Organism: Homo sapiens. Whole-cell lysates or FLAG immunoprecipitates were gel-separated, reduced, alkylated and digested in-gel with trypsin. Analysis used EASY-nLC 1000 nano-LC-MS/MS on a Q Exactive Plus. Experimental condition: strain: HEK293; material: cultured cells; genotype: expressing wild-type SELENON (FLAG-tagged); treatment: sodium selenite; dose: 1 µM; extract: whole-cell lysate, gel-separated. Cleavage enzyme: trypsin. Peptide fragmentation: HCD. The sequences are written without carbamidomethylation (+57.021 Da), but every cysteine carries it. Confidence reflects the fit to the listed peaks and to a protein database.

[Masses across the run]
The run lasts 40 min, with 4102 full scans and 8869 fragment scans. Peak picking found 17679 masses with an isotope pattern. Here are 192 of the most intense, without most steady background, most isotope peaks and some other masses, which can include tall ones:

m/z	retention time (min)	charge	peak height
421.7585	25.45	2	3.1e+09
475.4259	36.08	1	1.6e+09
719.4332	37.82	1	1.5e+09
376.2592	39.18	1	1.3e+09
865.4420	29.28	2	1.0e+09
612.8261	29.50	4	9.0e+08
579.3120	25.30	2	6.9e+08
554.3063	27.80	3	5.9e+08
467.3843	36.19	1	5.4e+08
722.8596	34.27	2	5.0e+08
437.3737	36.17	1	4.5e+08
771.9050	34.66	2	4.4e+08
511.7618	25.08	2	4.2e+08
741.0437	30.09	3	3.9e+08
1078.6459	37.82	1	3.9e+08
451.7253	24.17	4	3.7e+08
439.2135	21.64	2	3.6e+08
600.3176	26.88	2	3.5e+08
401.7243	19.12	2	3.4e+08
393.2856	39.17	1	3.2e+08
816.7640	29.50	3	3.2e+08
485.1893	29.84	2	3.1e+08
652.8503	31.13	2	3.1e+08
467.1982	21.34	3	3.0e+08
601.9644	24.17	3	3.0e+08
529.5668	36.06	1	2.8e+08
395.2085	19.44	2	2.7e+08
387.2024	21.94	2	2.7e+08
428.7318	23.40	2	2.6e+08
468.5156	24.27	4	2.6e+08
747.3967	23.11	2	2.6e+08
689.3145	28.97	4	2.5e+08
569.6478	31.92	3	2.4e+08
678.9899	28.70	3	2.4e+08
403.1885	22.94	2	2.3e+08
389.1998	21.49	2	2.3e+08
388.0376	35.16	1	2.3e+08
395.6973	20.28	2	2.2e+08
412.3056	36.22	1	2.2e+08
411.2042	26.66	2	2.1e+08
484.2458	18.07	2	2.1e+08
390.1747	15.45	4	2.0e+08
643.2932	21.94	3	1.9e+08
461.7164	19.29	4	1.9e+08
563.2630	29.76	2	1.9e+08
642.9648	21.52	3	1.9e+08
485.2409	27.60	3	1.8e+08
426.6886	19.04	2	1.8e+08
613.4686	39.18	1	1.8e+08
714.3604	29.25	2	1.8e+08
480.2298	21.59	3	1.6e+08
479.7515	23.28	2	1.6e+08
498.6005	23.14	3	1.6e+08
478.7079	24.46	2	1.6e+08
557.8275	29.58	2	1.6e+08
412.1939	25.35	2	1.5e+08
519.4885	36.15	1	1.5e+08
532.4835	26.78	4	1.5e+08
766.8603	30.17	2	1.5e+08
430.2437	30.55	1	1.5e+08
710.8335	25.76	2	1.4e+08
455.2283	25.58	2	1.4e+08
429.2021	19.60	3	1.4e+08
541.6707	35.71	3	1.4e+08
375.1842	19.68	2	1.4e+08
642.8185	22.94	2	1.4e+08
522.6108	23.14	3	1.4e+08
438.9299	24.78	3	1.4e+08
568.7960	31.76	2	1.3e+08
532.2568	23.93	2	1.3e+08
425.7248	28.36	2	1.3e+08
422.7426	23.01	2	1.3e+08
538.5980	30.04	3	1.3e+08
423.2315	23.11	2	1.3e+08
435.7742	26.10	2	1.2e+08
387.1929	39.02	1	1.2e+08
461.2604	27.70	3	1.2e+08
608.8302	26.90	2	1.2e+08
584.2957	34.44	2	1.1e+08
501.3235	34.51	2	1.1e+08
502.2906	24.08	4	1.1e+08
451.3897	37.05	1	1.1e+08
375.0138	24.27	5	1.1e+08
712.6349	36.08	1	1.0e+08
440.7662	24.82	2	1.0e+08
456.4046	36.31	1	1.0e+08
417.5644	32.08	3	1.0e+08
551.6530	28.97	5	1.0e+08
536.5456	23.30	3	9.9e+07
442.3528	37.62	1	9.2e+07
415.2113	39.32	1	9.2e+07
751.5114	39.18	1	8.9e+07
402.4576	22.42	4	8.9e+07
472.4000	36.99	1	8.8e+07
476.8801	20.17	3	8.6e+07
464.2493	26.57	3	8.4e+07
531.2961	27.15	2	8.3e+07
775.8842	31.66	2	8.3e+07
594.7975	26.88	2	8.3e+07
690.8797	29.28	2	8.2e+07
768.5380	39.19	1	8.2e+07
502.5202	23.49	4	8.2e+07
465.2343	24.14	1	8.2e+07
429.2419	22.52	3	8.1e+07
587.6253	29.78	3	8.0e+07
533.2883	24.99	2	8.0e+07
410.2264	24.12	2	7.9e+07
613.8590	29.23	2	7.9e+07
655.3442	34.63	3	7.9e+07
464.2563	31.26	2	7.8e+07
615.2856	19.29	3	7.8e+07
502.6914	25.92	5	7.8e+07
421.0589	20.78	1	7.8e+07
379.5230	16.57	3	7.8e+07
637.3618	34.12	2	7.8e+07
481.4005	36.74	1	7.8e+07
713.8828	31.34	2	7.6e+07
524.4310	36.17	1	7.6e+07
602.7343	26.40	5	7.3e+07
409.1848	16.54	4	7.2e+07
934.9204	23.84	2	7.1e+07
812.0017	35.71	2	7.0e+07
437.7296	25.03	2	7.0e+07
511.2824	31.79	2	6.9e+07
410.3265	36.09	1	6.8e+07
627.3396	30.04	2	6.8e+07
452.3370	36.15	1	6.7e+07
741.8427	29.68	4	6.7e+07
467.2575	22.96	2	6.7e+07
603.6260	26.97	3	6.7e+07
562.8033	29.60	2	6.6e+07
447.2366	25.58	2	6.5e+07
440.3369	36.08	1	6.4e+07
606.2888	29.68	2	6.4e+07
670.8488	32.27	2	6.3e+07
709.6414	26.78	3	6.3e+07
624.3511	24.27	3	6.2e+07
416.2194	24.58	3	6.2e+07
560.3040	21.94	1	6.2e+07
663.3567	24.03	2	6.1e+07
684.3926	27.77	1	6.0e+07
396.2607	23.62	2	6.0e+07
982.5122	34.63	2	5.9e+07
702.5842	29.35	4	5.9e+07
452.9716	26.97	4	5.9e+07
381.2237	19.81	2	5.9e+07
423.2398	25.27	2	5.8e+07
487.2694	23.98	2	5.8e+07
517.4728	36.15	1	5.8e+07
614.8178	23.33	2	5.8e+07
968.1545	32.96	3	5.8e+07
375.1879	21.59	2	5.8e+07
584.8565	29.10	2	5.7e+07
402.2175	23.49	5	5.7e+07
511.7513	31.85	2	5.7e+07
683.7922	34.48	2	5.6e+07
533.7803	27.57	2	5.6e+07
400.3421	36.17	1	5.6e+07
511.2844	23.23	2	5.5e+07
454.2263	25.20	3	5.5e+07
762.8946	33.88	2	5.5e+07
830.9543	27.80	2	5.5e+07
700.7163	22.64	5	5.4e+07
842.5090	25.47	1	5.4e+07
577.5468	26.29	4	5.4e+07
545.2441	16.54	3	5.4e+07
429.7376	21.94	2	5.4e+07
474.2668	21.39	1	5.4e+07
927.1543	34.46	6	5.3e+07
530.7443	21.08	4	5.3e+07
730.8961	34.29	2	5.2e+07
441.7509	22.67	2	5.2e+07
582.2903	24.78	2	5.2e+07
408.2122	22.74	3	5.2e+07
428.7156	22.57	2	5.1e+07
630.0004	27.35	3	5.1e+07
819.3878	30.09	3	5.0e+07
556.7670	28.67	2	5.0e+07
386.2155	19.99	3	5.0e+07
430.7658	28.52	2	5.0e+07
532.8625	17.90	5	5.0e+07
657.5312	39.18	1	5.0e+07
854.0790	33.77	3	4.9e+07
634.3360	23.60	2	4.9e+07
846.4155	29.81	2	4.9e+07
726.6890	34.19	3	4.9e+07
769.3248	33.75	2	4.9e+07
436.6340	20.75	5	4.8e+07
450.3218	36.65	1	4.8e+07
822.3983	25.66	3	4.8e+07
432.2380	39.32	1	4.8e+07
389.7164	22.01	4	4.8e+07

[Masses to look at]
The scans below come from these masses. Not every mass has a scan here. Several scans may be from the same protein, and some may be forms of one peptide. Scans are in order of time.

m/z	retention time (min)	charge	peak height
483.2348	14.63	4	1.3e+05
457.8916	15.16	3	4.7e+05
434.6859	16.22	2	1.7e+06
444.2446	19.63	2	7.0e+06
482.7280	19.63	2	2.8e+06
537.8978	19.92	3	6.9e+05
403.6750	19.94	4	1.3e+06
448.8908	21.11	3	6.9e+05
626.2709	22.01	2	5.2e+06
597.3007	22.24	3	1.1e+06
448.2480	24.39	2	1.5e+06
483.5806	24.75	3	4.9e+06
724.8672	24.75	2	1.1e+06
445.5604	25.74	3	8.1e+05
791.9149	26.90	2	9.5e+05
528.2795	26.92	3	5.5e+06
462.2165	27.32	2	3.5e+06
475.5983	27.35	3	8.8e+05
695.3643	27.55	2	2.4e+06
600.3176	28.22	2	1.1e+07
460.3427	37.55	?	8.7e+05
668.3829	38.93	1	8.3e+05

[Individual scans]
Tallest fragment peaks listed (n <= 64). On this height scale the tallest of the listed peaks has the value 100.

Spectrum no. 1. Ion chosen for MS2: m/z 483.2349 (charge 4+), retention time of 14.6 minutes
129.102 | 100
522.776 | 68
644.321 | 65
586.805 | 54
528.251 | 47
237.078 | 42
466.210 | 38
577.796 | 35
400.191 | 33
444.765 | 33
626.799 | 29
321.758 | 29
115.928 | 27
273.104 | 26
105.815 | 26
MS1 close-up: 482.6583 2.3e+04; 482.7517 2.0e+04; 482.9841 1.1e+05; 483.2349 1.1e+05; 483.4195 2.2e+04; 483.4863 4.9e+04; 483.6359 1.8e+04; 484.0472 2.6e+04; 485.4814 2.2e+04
Hits: {"DRQQNDQNRPSEKGEK as its M+1 isotope": "90%"}
From: Nuclear speckle splicing regulatory protein 1 (NSRP1, Q9H0G5)
What each peak is: y1-H2O 129.102; y9++ 522.776; y11++ 644.321; y10++ 586.805; b4 528.251; y10-H2O++ 577.796; b3 400.191; b10++ 626.799

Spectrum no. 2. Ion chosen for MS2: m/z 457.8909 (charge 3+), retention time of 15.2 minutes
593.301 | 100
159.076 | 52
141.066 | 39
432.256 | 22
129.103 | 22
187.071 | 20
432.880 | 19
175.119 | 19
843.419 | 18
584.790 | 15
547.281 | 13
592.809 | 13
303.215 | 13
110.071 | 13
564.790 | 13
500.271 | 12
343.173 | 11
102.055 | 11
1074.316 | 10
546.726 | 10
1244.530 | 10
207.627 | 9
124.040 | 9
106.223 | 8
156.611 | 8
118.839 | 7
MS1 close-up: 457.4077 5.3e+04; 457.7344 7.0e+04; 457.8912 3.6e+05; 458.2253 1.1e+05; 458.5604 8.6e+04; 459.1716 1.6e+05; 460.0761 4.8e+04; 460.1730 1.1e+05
Hits: {"GEGERPAQN[Deamidated]EKR": "99%"}
From: Heterogeneous nuclear ribonucleoprotein M (HNRNPM, P52272)
What each peak is: y10++ 593.301; a2 159.076; y3 432.256; b2 187.071; y1 175.119; y10-NH3++ 584.790; y4 547.281; y2 303.215; y9++ 564.790; y8++ 500.271; int(GER) 343.173; E immonium 102.055; y3-H2O++ 207.627

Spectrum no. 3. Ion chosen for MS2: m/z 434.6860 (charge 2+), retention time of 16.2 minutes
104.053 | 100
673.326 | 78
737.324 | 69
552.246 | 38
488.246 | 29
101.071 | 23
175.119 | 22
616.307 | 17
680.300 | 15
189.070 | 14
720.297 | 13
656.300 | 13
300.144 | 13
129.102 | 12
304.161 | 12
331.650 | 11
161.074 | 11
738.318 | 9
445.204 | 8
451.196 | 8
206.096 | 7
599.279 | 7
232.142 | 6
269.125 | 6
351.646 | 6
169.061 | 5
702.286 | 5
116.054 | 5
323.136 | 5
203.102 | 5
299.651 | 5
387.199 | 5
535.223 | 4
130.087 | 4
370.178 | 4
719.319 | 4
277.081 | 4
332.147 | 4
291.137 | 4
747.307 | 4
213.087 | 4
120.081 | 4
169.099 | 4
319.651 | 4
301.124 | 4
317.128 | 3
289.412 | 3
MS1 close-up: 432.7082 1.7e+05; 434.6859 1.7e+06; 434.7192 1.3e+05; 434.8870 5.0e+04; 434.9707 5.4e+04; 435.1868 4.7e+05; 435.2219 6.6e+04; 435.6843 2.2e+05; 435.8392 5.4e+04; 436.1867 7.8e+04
Hits: {"MGQTM[Oxidation]ER": "99%"}
From: Heterogeneous nuclear ribonucleoprotein M (HNRNPM, P52272)
What each peak is: M immonium 104.053; y6-CH4SO 673.326; y6 737.324; y4 552.246; y4-CH4SO 488.246; Q immonium 101.071; y1 175.119; y5-CH4SO 616.307; y5 680.300; b2 189.070; y6-NH3 720.297; y2 304.161; y5-H2O++ 331.650; a2 161.074; y3 451.196; y3-CH4SO 387.199; y4-NH3 535.223; y6-H2O 719.319; b3 317.128

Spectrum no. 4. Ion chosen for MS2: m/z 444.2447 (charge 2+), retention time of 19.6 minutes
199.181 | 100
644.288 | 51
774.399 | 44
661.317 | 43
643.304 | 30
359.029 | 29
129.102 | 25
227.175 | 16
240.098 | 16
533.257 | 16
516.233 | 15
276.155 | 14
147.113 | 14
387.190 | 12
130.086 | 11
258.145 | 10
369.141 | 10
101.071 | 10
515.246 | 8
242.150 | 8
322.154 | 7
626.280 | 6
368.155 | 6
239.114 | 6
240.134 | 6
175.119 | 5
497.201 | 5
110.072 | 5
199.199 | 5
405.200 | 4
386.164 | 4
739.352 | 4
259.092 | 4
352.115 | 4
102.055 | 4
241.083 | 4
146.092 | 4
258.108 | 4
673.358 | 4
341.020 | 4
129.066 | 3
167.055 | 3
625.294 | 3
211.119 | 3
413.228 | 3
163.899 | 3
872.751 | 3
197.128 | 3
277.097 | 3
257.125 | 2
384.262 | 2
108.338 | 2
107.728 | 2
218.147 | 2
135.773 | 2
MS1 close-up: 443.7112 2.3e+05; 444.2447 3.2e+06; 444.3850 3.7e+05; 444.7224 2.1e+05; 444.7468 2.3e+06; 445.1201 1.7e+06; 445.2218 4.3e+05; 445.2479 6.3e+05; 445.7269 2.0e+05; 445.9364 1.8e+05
Hits: {"LLQQEEK": "99%"}
From: Nucleolar protein 10 (NOL10, Q9BSC4)
What each peak is: a2 199.181; y5-NH3 644.288; y6 774.399; y5 661.317; y5-H2O 643.304; y1-H2O 129.102; b2 227.175; int(QE-H2O) 240.098; y4 533.257; y4-NH3 516.233; y2 276.155; y1 147.113; y3-H2O 387.190; y1-NH3 130.086; y2-H2O 258.145; Q immonium 101.071; y4-H2O 515.246; int(LQ) 242.150; y5-H2O++ 322.154; int(QQE-H2O) 368.155; y3 405.200; int(QQE) 386.164; int(EE) 259.092; E immonium 102.055; int(EE-H2O) 241.083; int(QE) 258.108; int(QQ) 257.125

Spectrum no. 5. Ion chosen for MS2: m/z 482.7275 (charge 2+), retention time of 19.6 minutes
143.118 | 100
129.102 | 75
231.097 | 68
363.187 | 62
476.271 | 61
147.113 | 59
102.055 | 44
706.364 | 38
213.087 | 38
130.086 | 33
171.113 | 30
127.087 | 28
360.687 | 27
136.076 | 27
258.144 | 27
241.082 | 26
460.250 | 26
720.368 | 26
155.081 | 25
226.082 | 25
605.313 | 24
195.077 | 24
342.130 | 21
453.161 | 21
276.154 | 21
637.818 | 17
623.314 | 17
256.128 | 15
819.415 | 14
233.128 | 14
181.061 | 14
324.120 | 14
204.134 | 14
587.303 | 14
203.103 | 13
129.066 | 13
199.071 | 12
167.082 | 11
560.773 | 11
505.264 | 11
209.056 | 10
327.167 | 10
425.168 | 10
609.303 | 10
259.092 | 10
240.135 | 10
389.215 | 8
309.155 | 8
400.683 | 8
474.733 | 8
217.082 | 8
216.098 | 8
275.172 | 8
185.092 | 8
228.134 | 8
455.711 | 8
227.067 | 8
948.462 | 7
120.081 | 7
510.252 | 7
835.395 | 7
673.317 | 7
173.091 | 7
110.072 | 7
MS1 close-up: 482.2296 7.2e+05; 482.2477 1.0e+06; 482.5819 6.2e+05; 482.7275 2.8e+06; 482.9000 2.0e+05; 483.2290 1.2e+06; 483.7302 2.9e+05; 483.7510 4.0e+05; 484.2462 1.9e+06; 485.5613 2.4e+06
Hits: {"EETELSEK": "99%"}
From: Male-specific lethal 1 homolog (MSL1, Q68DK7)
What each peak is: y1-H2O 129.102; a2 231.097; y3 363.187; y4 476.271; y1 147.113; a1 102.055; y6 706.364; y1-NH3 130.086; y2-H2O 258.144; b2-H2O 241.082; y5 605.313; b3-H2O 342.130; y2 276.154; y5-H2O 587.303; b2 259.092

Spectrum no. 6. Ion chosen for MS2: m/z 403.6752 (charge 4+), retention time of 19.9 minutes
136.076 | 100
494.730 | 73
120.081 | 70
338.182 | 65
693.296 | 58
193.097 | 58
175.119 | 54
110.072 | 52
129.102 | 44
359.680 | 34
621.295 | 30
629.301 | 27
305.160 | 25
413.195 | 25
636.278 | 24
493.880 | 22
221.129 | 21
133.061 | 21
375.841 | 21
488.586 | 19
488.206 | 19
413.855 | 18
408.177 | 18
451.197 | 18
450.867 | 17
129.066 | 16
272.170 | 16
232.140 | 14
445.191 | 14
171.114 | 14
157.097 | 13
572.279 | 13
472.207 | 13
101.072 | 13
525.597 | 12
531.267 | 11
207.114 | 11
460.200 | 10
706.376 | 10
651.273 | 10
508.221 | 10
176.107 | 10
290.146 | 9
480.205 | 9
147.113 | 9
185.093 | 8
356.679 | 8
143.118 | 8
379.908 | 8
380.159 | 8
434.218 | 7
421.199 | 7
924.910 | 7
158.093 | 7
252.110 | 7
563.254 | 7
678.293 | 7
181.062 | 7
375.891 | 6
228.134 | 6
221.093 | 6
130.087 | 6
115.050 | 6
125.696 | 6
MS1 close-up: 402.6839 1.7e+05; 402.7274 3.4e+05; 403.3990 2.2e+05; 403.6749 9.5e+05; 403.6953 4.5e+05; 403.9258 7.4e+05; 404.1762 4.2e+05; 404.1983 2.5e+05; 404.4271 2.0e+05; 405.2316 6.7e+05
Hits: {"DQENHYTDRDYR": "99%"}
From: Nuclear speckle splicing regulatory protein 1 (NSRP1, Q9H0G5)
What each peak is: Y immonium 136.076; y7++ 494.730; y2 338.182; y1 175.119; H immonium 110.072; y4++ 305.160; y6++ 413.195; y8+++ 375.841; y9+++ 413.855; Q immonium 101.072; y1-NH3 158.093; y8++ 563.254

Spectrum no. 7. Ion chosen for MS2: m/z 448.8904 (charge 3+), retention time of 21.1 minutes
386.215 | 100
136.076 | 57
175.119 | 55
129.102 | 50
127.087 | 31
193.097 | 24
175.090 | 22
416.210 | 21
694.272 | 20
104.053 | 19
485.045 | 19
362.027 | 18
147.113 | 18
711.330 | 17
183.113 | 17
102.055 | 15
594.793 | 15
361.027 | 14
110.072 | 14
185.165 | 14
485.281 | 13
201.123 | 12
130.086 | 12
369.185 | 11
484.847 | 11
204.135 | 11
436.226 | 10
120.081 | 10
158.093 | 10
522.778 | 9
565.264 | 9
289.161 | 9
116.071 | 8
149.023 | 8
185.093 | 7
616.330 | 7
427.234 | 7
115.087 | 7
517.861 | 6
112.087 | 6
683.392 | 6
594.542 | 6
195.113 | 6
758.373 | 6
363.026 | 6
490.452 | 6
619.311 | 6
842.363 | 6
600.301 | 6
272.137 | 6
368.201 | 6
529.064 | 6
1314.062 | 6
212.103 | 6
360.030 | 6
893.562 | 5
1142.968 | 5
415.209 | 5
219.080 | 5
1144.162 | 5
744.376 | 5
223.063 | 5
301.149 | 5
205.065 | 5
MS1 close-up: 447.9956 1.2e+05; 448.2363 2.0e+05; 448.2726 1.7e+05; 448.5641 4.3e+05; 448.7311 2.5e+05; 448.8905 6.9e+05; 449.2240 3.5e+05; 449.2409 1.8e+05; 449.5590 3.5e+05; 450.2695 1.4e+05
Hits: {"EVDKEQMVPNR": "99%"}
From: E3 ubiquitin-protein ligase RNF168 (RNF168, Q8IYW5)
What each peak is: y3 386.215; y1 175.119; M immonium 104.053; b6-H2O 711.330; a1 102.055; y4 485.281; a2 201.123; y3-NH3 369.185; y1-NH3 158.093; y2 289.161; y5 616.330; R-NH3 immonium 112.087; b7-H2O 842.363; y2-NH3 272.137; y3-H2O 368.201; y6 744.376; b5++ 301.149

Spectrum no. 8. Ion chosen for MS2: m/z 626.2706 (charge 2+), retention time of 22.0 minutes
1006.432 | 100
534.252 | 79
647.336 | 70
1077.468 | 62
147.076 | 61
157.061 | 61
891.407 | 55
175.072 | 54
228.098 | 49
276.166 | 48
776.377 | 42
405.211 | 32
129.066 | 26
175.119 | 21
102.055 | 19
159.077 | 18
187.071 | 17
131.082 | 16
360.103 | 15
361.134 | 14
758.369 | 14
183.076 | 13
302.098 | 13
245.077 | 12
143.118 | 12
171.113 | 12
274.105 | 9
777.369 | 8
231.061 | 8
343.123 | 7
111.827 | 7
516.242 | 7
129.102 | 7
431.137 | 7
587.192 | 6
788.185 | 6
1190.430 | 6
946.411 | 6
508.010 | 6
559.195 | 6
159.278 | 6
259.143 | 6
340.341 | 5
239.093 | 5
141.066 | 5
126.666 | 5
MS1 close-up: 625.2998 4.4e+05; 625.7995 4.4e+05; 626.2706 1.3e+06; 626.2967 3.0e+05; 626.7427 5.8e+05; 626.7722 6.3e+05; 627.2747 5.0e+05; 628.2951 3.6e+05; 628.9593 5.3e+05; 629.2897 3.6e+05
Hits: {"SSADDEIEETR": "99%"}
From: Nuclear speckle splicing regulatory protein 1 (NSRP1, Q9H0G5)
What each peak is: y8 1006.432; y4 534.252; y5 647.336; y9 1077.468; a2 147.076; b2-H2O 157.061; y7 891.407; b2 175.072; b3-H2O 228.098; y2 276.166; y6 776.377; y3 405.211; y1 175.119; E immonium 102.055; int(SA) 159.077; int(AD) 187.071; int(SA-CO) 131.082; int(DDE) 360.103; b4 361.134; y6-H2O 758.369; int(ADD) 302.098; int(DE) 245.077; int(SAD) 274.105; int(DD) 231.061; b4-H2O 343.123; y4-H2O 516.242; b6-H2O 587.192; y2-NH3 259.143; int(SA-H2O) 141.066

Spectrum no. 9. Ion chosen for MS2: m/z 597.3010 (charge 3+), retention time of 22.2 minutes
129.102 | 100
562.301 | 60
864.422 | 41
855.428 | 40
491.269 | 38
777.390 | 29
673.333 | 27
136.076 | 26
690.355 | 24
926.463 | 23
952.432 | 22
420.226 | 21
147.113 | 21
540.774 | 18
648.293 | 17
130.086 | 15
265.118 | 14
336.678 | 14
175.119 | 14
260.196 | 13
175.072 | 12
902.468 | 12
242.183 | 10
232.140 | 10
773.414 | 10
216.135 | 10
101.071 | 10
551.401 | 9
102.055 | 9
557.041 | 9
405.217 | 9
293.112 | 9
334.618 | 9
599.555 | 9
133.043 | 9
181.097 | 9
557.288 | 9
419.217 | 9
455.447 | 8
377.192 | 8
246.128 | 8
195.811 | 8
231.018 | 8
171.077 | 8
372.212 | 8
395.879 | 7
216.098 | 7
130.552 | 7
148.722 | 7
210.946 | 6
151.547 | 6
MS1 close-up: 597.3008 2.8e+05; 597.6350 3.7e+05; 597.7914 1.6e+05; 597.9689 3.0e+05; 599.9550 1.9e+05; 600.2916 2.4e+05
Hits: {"KSPLGGGGGSGASSQAACLK": "99%"}
From: Male-specific lethal 1 homolog (MSL1, Q68DK7)
What each peak is: y1-H2O 129.102; y5 562.301; y8 864.422; b11 855.428; y4 491.269; y7 777.390; y6-NH3 673.333; y6 690.355; b12 926.463; y3 420.226; y1 147.113; y1-NH3 130.086; y2 260.196; int(SS) 175.072; y2-H2O 242.183; b2 216.135; Q immonium 101.071; C(cam) immonium 133.043; b11-H2O++ 419.217; int(SQ) 216.098

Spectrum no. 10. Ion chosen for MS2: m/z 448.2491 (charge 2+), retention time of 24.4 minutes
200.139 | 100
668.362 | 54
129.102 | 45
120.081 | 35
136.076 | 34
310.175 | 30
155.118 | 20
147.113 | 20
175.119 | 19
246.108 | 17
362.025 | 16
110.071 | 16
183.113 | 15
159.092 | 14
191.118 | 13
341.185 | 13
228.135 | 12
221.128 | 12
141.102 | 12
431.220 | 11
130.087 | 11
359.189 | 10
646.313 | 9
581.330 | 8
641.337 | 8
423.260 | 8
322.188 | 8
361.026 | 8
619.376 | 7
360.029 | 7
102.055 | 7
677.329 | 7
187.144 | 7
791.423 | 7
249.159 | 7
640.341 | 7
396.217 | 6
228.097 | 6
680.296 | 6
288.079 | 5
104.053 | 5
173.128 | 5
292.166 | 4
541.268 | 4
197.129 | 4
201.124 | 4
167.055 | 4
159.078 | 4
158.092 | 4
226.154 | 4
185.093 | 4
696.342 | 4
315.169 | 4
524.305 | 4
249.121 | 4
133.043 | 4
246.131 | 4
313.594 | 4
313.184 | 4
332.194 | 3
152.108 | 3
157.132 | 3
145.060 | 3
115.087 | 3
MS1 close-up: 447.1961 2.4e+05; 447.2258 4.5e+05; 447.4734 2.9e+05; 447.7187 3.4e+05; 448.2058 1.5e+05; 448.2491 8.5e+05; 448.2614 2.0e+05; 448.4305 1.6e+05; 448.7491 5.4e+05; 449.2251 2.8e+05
Hits: {"NISGTLYK": "99%"}
From: Deformed epidermal autoregulatory factor 1 homolog (DEAF1, O75398)
What each peak is: a2 200.139; y6 668.362; y1-H2O 129.102; Y immonium 136.076; y2 310.175; y1 147.113; int(SGT) 246.108; b2 228.135; y1-NH3 130.087; y5 581.330; y3 423.260; int(SGT-H2O) 228.097; y2-H2O 292.166; b3 315.169; y4 524.305

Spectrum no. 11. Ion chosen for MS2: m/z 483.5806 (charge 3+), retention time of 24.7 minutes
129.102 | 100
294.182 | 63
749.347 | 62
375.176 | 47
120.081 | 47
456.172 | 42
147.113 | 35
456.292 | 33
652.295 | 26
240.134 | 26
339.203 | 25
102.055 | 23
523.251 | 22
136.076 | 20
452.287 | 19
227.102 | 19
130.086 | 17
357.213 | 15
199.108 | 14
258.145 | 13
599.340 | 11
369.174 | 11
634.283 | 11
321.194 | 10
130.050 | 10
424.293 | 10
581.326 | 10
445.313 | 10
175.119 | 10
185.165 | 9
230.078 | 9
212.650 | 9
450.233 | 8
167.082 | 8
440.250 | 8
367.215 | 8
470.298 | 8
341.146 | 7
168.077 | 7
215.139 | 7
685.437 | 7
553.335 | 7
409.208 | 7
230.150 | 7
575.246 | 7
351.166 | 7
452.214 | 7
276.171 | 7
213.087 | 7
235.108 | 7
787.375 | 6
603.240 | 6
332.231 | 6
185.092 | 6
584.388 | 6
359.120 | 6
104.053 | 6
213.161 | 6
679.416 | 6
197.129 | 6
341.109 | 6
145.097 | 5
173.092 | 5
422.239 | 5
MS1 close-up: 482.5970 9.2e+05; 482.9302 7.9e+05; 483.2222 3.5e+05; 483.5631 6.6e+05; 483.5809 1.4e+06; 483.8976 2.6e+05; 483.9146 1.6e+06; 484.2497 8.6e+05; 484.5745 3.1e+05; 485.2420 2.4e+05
Hits: {"EKVIETPENDFK": "99%"}
From: Nuclear speckle splicing regulatory protein 1 (NSRP1, Q9H0G5)
What each peak is: y1-H2O 129.102; y2 294.182; y6 749.347; y6++ 375.176; F immonium 120.081; int(PEND) 456.172; y1 147.113; y5 652.295; b2-H2O 240.134; b3-H2O 339.203; a1 102.055; y4 523.251; b4-H2O 452.287; int(PE) 227.102; y1-NH3 130.086; b3 357.213; int(TP) 199.108; b2 258.145; b5 599.340; y5-H2O 634.283; b5-H2O 581.326; int(VI-CO) 185.165; int(ND) 230.078; b4 470.298; int(PEN) 341.146; y3 409.208; a2 230.150; y2-H2O 276.171; int(PENDF) 603.240; int(END) 359.120; int(VI) 213.161; int(END-H2O) 341.109

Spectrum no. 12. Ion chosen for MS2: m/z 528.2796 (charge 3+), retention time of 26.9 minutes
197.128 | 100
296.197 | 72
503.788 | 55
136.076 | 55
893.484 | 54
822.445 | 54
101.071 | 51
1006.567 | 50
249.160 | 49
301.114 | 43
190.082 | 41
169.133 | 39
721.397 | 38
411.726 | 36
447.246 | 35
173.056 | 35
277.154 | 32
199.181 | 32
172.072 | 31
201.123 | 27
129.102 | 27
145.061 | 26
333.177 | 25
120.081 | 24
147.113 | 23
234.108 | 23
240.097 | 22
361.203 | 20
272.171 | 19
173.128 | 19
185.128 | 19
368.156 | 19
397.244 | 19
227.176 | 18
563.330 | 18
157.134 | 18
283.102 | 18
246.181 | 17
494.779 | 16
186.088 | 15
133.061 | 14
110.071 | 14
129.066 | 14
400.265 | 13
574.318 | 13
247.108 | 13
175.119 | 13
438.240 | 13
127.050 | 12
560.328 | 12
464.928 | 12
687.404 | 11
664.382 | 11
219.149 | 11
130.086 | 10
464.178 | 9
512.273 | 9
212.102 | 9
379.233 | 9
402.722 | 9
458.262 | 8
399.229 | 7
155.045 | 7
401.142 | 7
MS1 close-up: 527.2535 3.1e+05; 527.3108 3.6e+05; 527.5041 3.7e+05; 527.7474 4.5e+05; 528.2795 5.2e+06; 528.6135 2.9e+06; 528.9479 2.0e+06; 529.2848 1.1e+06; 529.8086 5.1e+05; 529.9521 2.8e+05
Hits: {"DGQYILATGTYKPR": "99%"}
From: Nucleolar protein 10 (NOL10, Q9BSC4)
What each peak is: y9++ 503.788; Y immonium 136.076; y8 893.484; y7 822.445; Q immonium 101.071; y9 1006.567; int(YI-CO) 249.160; b3 301.114; y6 721.397; y7++ 411.726; y8++ 447.246; b2 173.056; int(YI) 277.154; int(IL-CO) 199.181; a2 145.061; y6++ 361.203; y2 272.171; int(LA) 185.128; int(IL) 227.176; y4 563.330; int(LA-CO) 157.134; b3-H2O 283.102; y9-H2O++ 494.779; int(GQ) 186.088; y3 400.265; y1 175.119; y8-H2O++ 438.240; y10++ 560.328; y5 664.382; b4 464.178; y7-H2O++ 402.722; b2-H2O 155.045

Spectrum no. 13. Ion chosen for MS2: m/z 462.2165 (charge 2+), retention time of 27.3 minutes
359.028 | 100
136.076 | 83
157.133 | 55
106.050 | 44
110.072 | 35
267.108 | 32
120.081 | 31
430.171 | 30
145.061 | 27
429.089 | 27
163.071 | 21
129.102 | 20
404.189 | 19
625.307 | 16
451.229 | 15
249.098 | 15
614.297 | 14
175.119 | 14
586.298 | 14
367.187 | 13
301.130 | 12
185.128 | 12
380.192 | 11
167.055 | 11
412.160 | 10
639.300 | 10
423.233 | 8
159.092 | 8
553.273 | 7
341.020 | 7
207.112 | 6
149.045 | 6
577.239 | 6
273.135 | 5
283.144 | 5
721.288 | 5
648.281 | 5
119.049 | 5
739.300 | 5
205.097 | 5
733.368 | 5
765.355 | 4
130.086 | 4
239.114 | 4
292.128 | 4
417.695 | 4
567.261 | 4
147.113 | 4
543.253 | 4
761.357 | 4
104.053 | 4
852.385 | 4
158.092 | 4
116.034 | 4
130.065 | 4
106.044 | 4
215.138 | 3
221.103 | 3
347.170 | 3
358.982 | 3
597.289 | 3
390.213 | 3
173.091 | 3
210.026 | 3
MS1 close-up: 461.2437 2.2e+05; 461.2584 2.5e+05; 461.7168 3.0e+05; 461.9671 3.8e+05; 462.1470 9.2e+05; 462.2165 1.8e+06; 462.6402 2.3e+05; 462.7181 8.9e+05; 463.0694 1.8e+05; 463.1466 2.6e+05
Hits: unknown

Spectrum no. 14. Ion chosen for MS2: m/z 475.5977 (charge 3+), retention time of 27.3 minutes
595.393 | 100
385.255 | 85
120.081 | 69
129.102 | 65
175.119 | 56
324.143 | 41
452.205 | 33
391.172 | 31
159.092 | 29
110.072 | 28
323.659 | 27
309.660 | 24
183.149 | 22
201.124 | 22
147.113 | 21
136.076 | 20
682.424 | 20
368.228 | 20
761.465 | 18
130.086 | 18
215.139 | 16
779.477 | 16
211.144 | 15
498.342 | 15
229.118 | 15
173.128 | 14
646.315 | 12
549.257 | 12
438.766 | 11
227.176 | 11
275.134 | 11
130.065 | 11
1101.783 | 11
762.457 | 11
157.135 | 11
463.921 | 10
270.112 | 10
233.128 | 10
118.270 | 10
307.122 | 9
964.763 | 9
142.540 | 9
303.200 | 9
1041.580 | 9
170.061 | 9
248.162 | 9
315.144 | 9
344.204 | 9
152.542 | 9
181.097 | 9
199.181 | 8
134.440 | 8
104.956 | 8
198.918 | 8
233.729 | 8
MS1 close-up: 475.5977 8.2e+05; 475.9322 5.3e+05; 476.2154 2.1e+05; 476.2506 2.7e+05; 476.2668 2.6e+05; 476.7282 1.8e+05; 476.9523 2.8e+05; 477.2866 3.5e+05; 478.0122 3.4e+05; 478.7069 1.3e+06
Hits: {"WHQPPPSPLPLR": "99%"}
From: Male-specific lethal 1 homolog (MSL1, Q68DK7)
What each peak is: y5 595.393; y3 385.255; y1 175.119; b2 324.143; b3 452.205; W immonium 159.092; H immonium 110.072; b5++ 323.659; int(PL-CO) 183.149; y6 682.424; y3-NH3 368.228; y7-H2O 761.465; y7 779.477; int(PL) 211.144; y4 498.342; b5 646.315; b4 549.257; y8++ 438.766; b4++ 275.134; y7-NH3 762.457; b5-NH3++ 315.144

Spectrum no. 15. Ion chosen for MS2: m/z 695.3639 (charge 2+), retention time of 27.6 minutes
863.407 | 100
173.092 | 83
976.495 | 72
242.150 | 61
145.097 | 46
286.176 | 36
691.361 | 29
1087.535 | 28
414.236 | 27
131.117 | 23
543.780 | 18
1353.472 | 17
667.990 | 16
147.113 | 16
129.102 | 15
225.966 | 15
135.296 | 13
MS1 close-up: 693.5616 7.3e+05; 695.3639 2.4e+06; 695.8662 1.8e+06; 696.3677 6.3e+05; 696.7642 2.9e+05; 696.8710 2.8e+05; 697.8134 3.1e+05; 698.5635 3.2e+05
Hits: {"TALQIGDSLNTEK": "99%"}
From: Deformed epidermal autoregulatory factor 1 homolog (DEAF1, O75398)
What each peak is: y8 863.407; b2 173.092; y9 976.495; int(LQ) 242.150; a2 145.097; b3 286.176; y6 691.361; y10-NH3 1087.535; b4 414.236; y10-H2O++ 543.780; y1 147.113; y1-H2O 129.102

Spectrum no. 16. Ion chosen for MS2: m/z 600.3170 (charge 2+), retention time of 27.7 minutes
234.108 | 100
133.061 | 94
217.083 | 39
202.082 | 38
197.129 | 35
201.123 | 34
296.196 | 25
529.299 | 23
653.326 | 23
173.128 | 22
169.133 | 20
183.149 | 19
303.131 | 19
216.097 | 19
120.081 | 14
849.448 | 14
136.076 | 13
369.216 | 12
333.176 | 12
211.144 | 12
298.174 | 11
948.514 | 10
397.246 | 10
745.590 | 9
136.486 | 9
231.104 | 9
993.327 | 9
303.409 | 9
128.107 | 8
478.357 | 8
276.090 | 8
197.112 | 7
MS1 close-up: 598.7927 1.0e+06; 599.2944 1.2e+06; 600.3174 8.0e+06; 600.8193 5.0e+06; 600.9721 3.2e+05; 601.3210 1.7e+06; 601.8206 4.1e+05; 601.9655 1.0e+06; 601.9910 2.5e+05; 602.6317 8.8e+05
Hits: not identified

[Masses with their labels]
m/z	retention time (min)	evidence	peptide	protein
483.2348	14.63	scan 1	DRQQNDQNRPSEKGEK as its M+1 isotope	NSRP1
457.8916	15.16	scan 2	GEGERPAQN[Deamidated]EKR	HNRNPM
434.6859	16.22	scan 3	MGQTM[Oxidation]ER	HNRNPM
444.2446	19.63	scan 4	LLQQEEK	NOL10
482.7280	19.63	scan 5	EETELSEK	MSL1
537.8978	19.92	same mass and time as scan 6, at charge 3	DQENHYTDRDYR	NSRP1
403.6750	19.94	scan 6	DQENHYTDRDYR	NSRP1
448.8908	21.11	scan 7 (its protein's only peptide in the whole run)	EVDKEQMVPNR	RNF168 (rests on one peptide)
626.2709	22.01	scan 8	SSADDEIEETR	NSRP1
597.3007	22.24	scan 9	KSPLGGGGGSGASSQAACLK	MSL1
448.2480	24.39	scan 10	NISGTLYK	DEAF1
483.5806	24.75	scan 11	EKVIETPENDFK	NSRP1
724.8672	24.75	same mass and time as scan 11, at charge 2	EKVIETPENDFK	NSRP1
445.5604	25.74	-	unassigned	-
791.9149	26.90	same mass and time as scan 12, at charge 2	DGQYILATGTYKPR	NOL10
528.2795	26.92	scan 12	DGQYILATGTYKPR	NOL10
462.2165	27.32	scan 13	unassigned	-
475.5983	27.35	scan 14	WHQPPPSPLPLR	MSL1
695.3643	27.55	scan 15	TALQIGDSLNTEK	DEAF1
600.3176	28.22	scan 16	unassigned	-
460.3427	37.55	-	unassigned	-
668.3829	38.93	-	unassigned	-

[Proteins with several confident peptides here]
- Scans 1, 6, 8 and 11: 4 peptides of Nuclear speckle splicing regulatory protein 1 (NSRP1, Q9H0G5). These scans cover residues 254-264, 270-281, 327-338 and 395-410 of its 558 residues.
- Scans 2 and 3: 2 peptides of Heterogeneous nuclear ribonucleoprotein M (HNRNPM, P52272). These scans cover residues 38-49 and 472-478 of its 730 residues.
- Scans 4 and 12: 2 peptides of Nucleolar protein 10 (NOL10, Q9BSC4). These scans cover residues 63-76 and 567-573 of its 688 residues.
- Scans 5, 9 and 14: 3 peptides of Male-specific lethal 1 homolog (MSL1, Q68DK7). These scans cover residues 204-223, 292-299 and 436-447 of its 614 residues.
- Scans 10 and 15: 2 peptides of Deformed epidermal autoregulatory factor 1 homolog (DEAF1, O75398). These scans cover residues 133-145 and 209-216 of its 565 residues.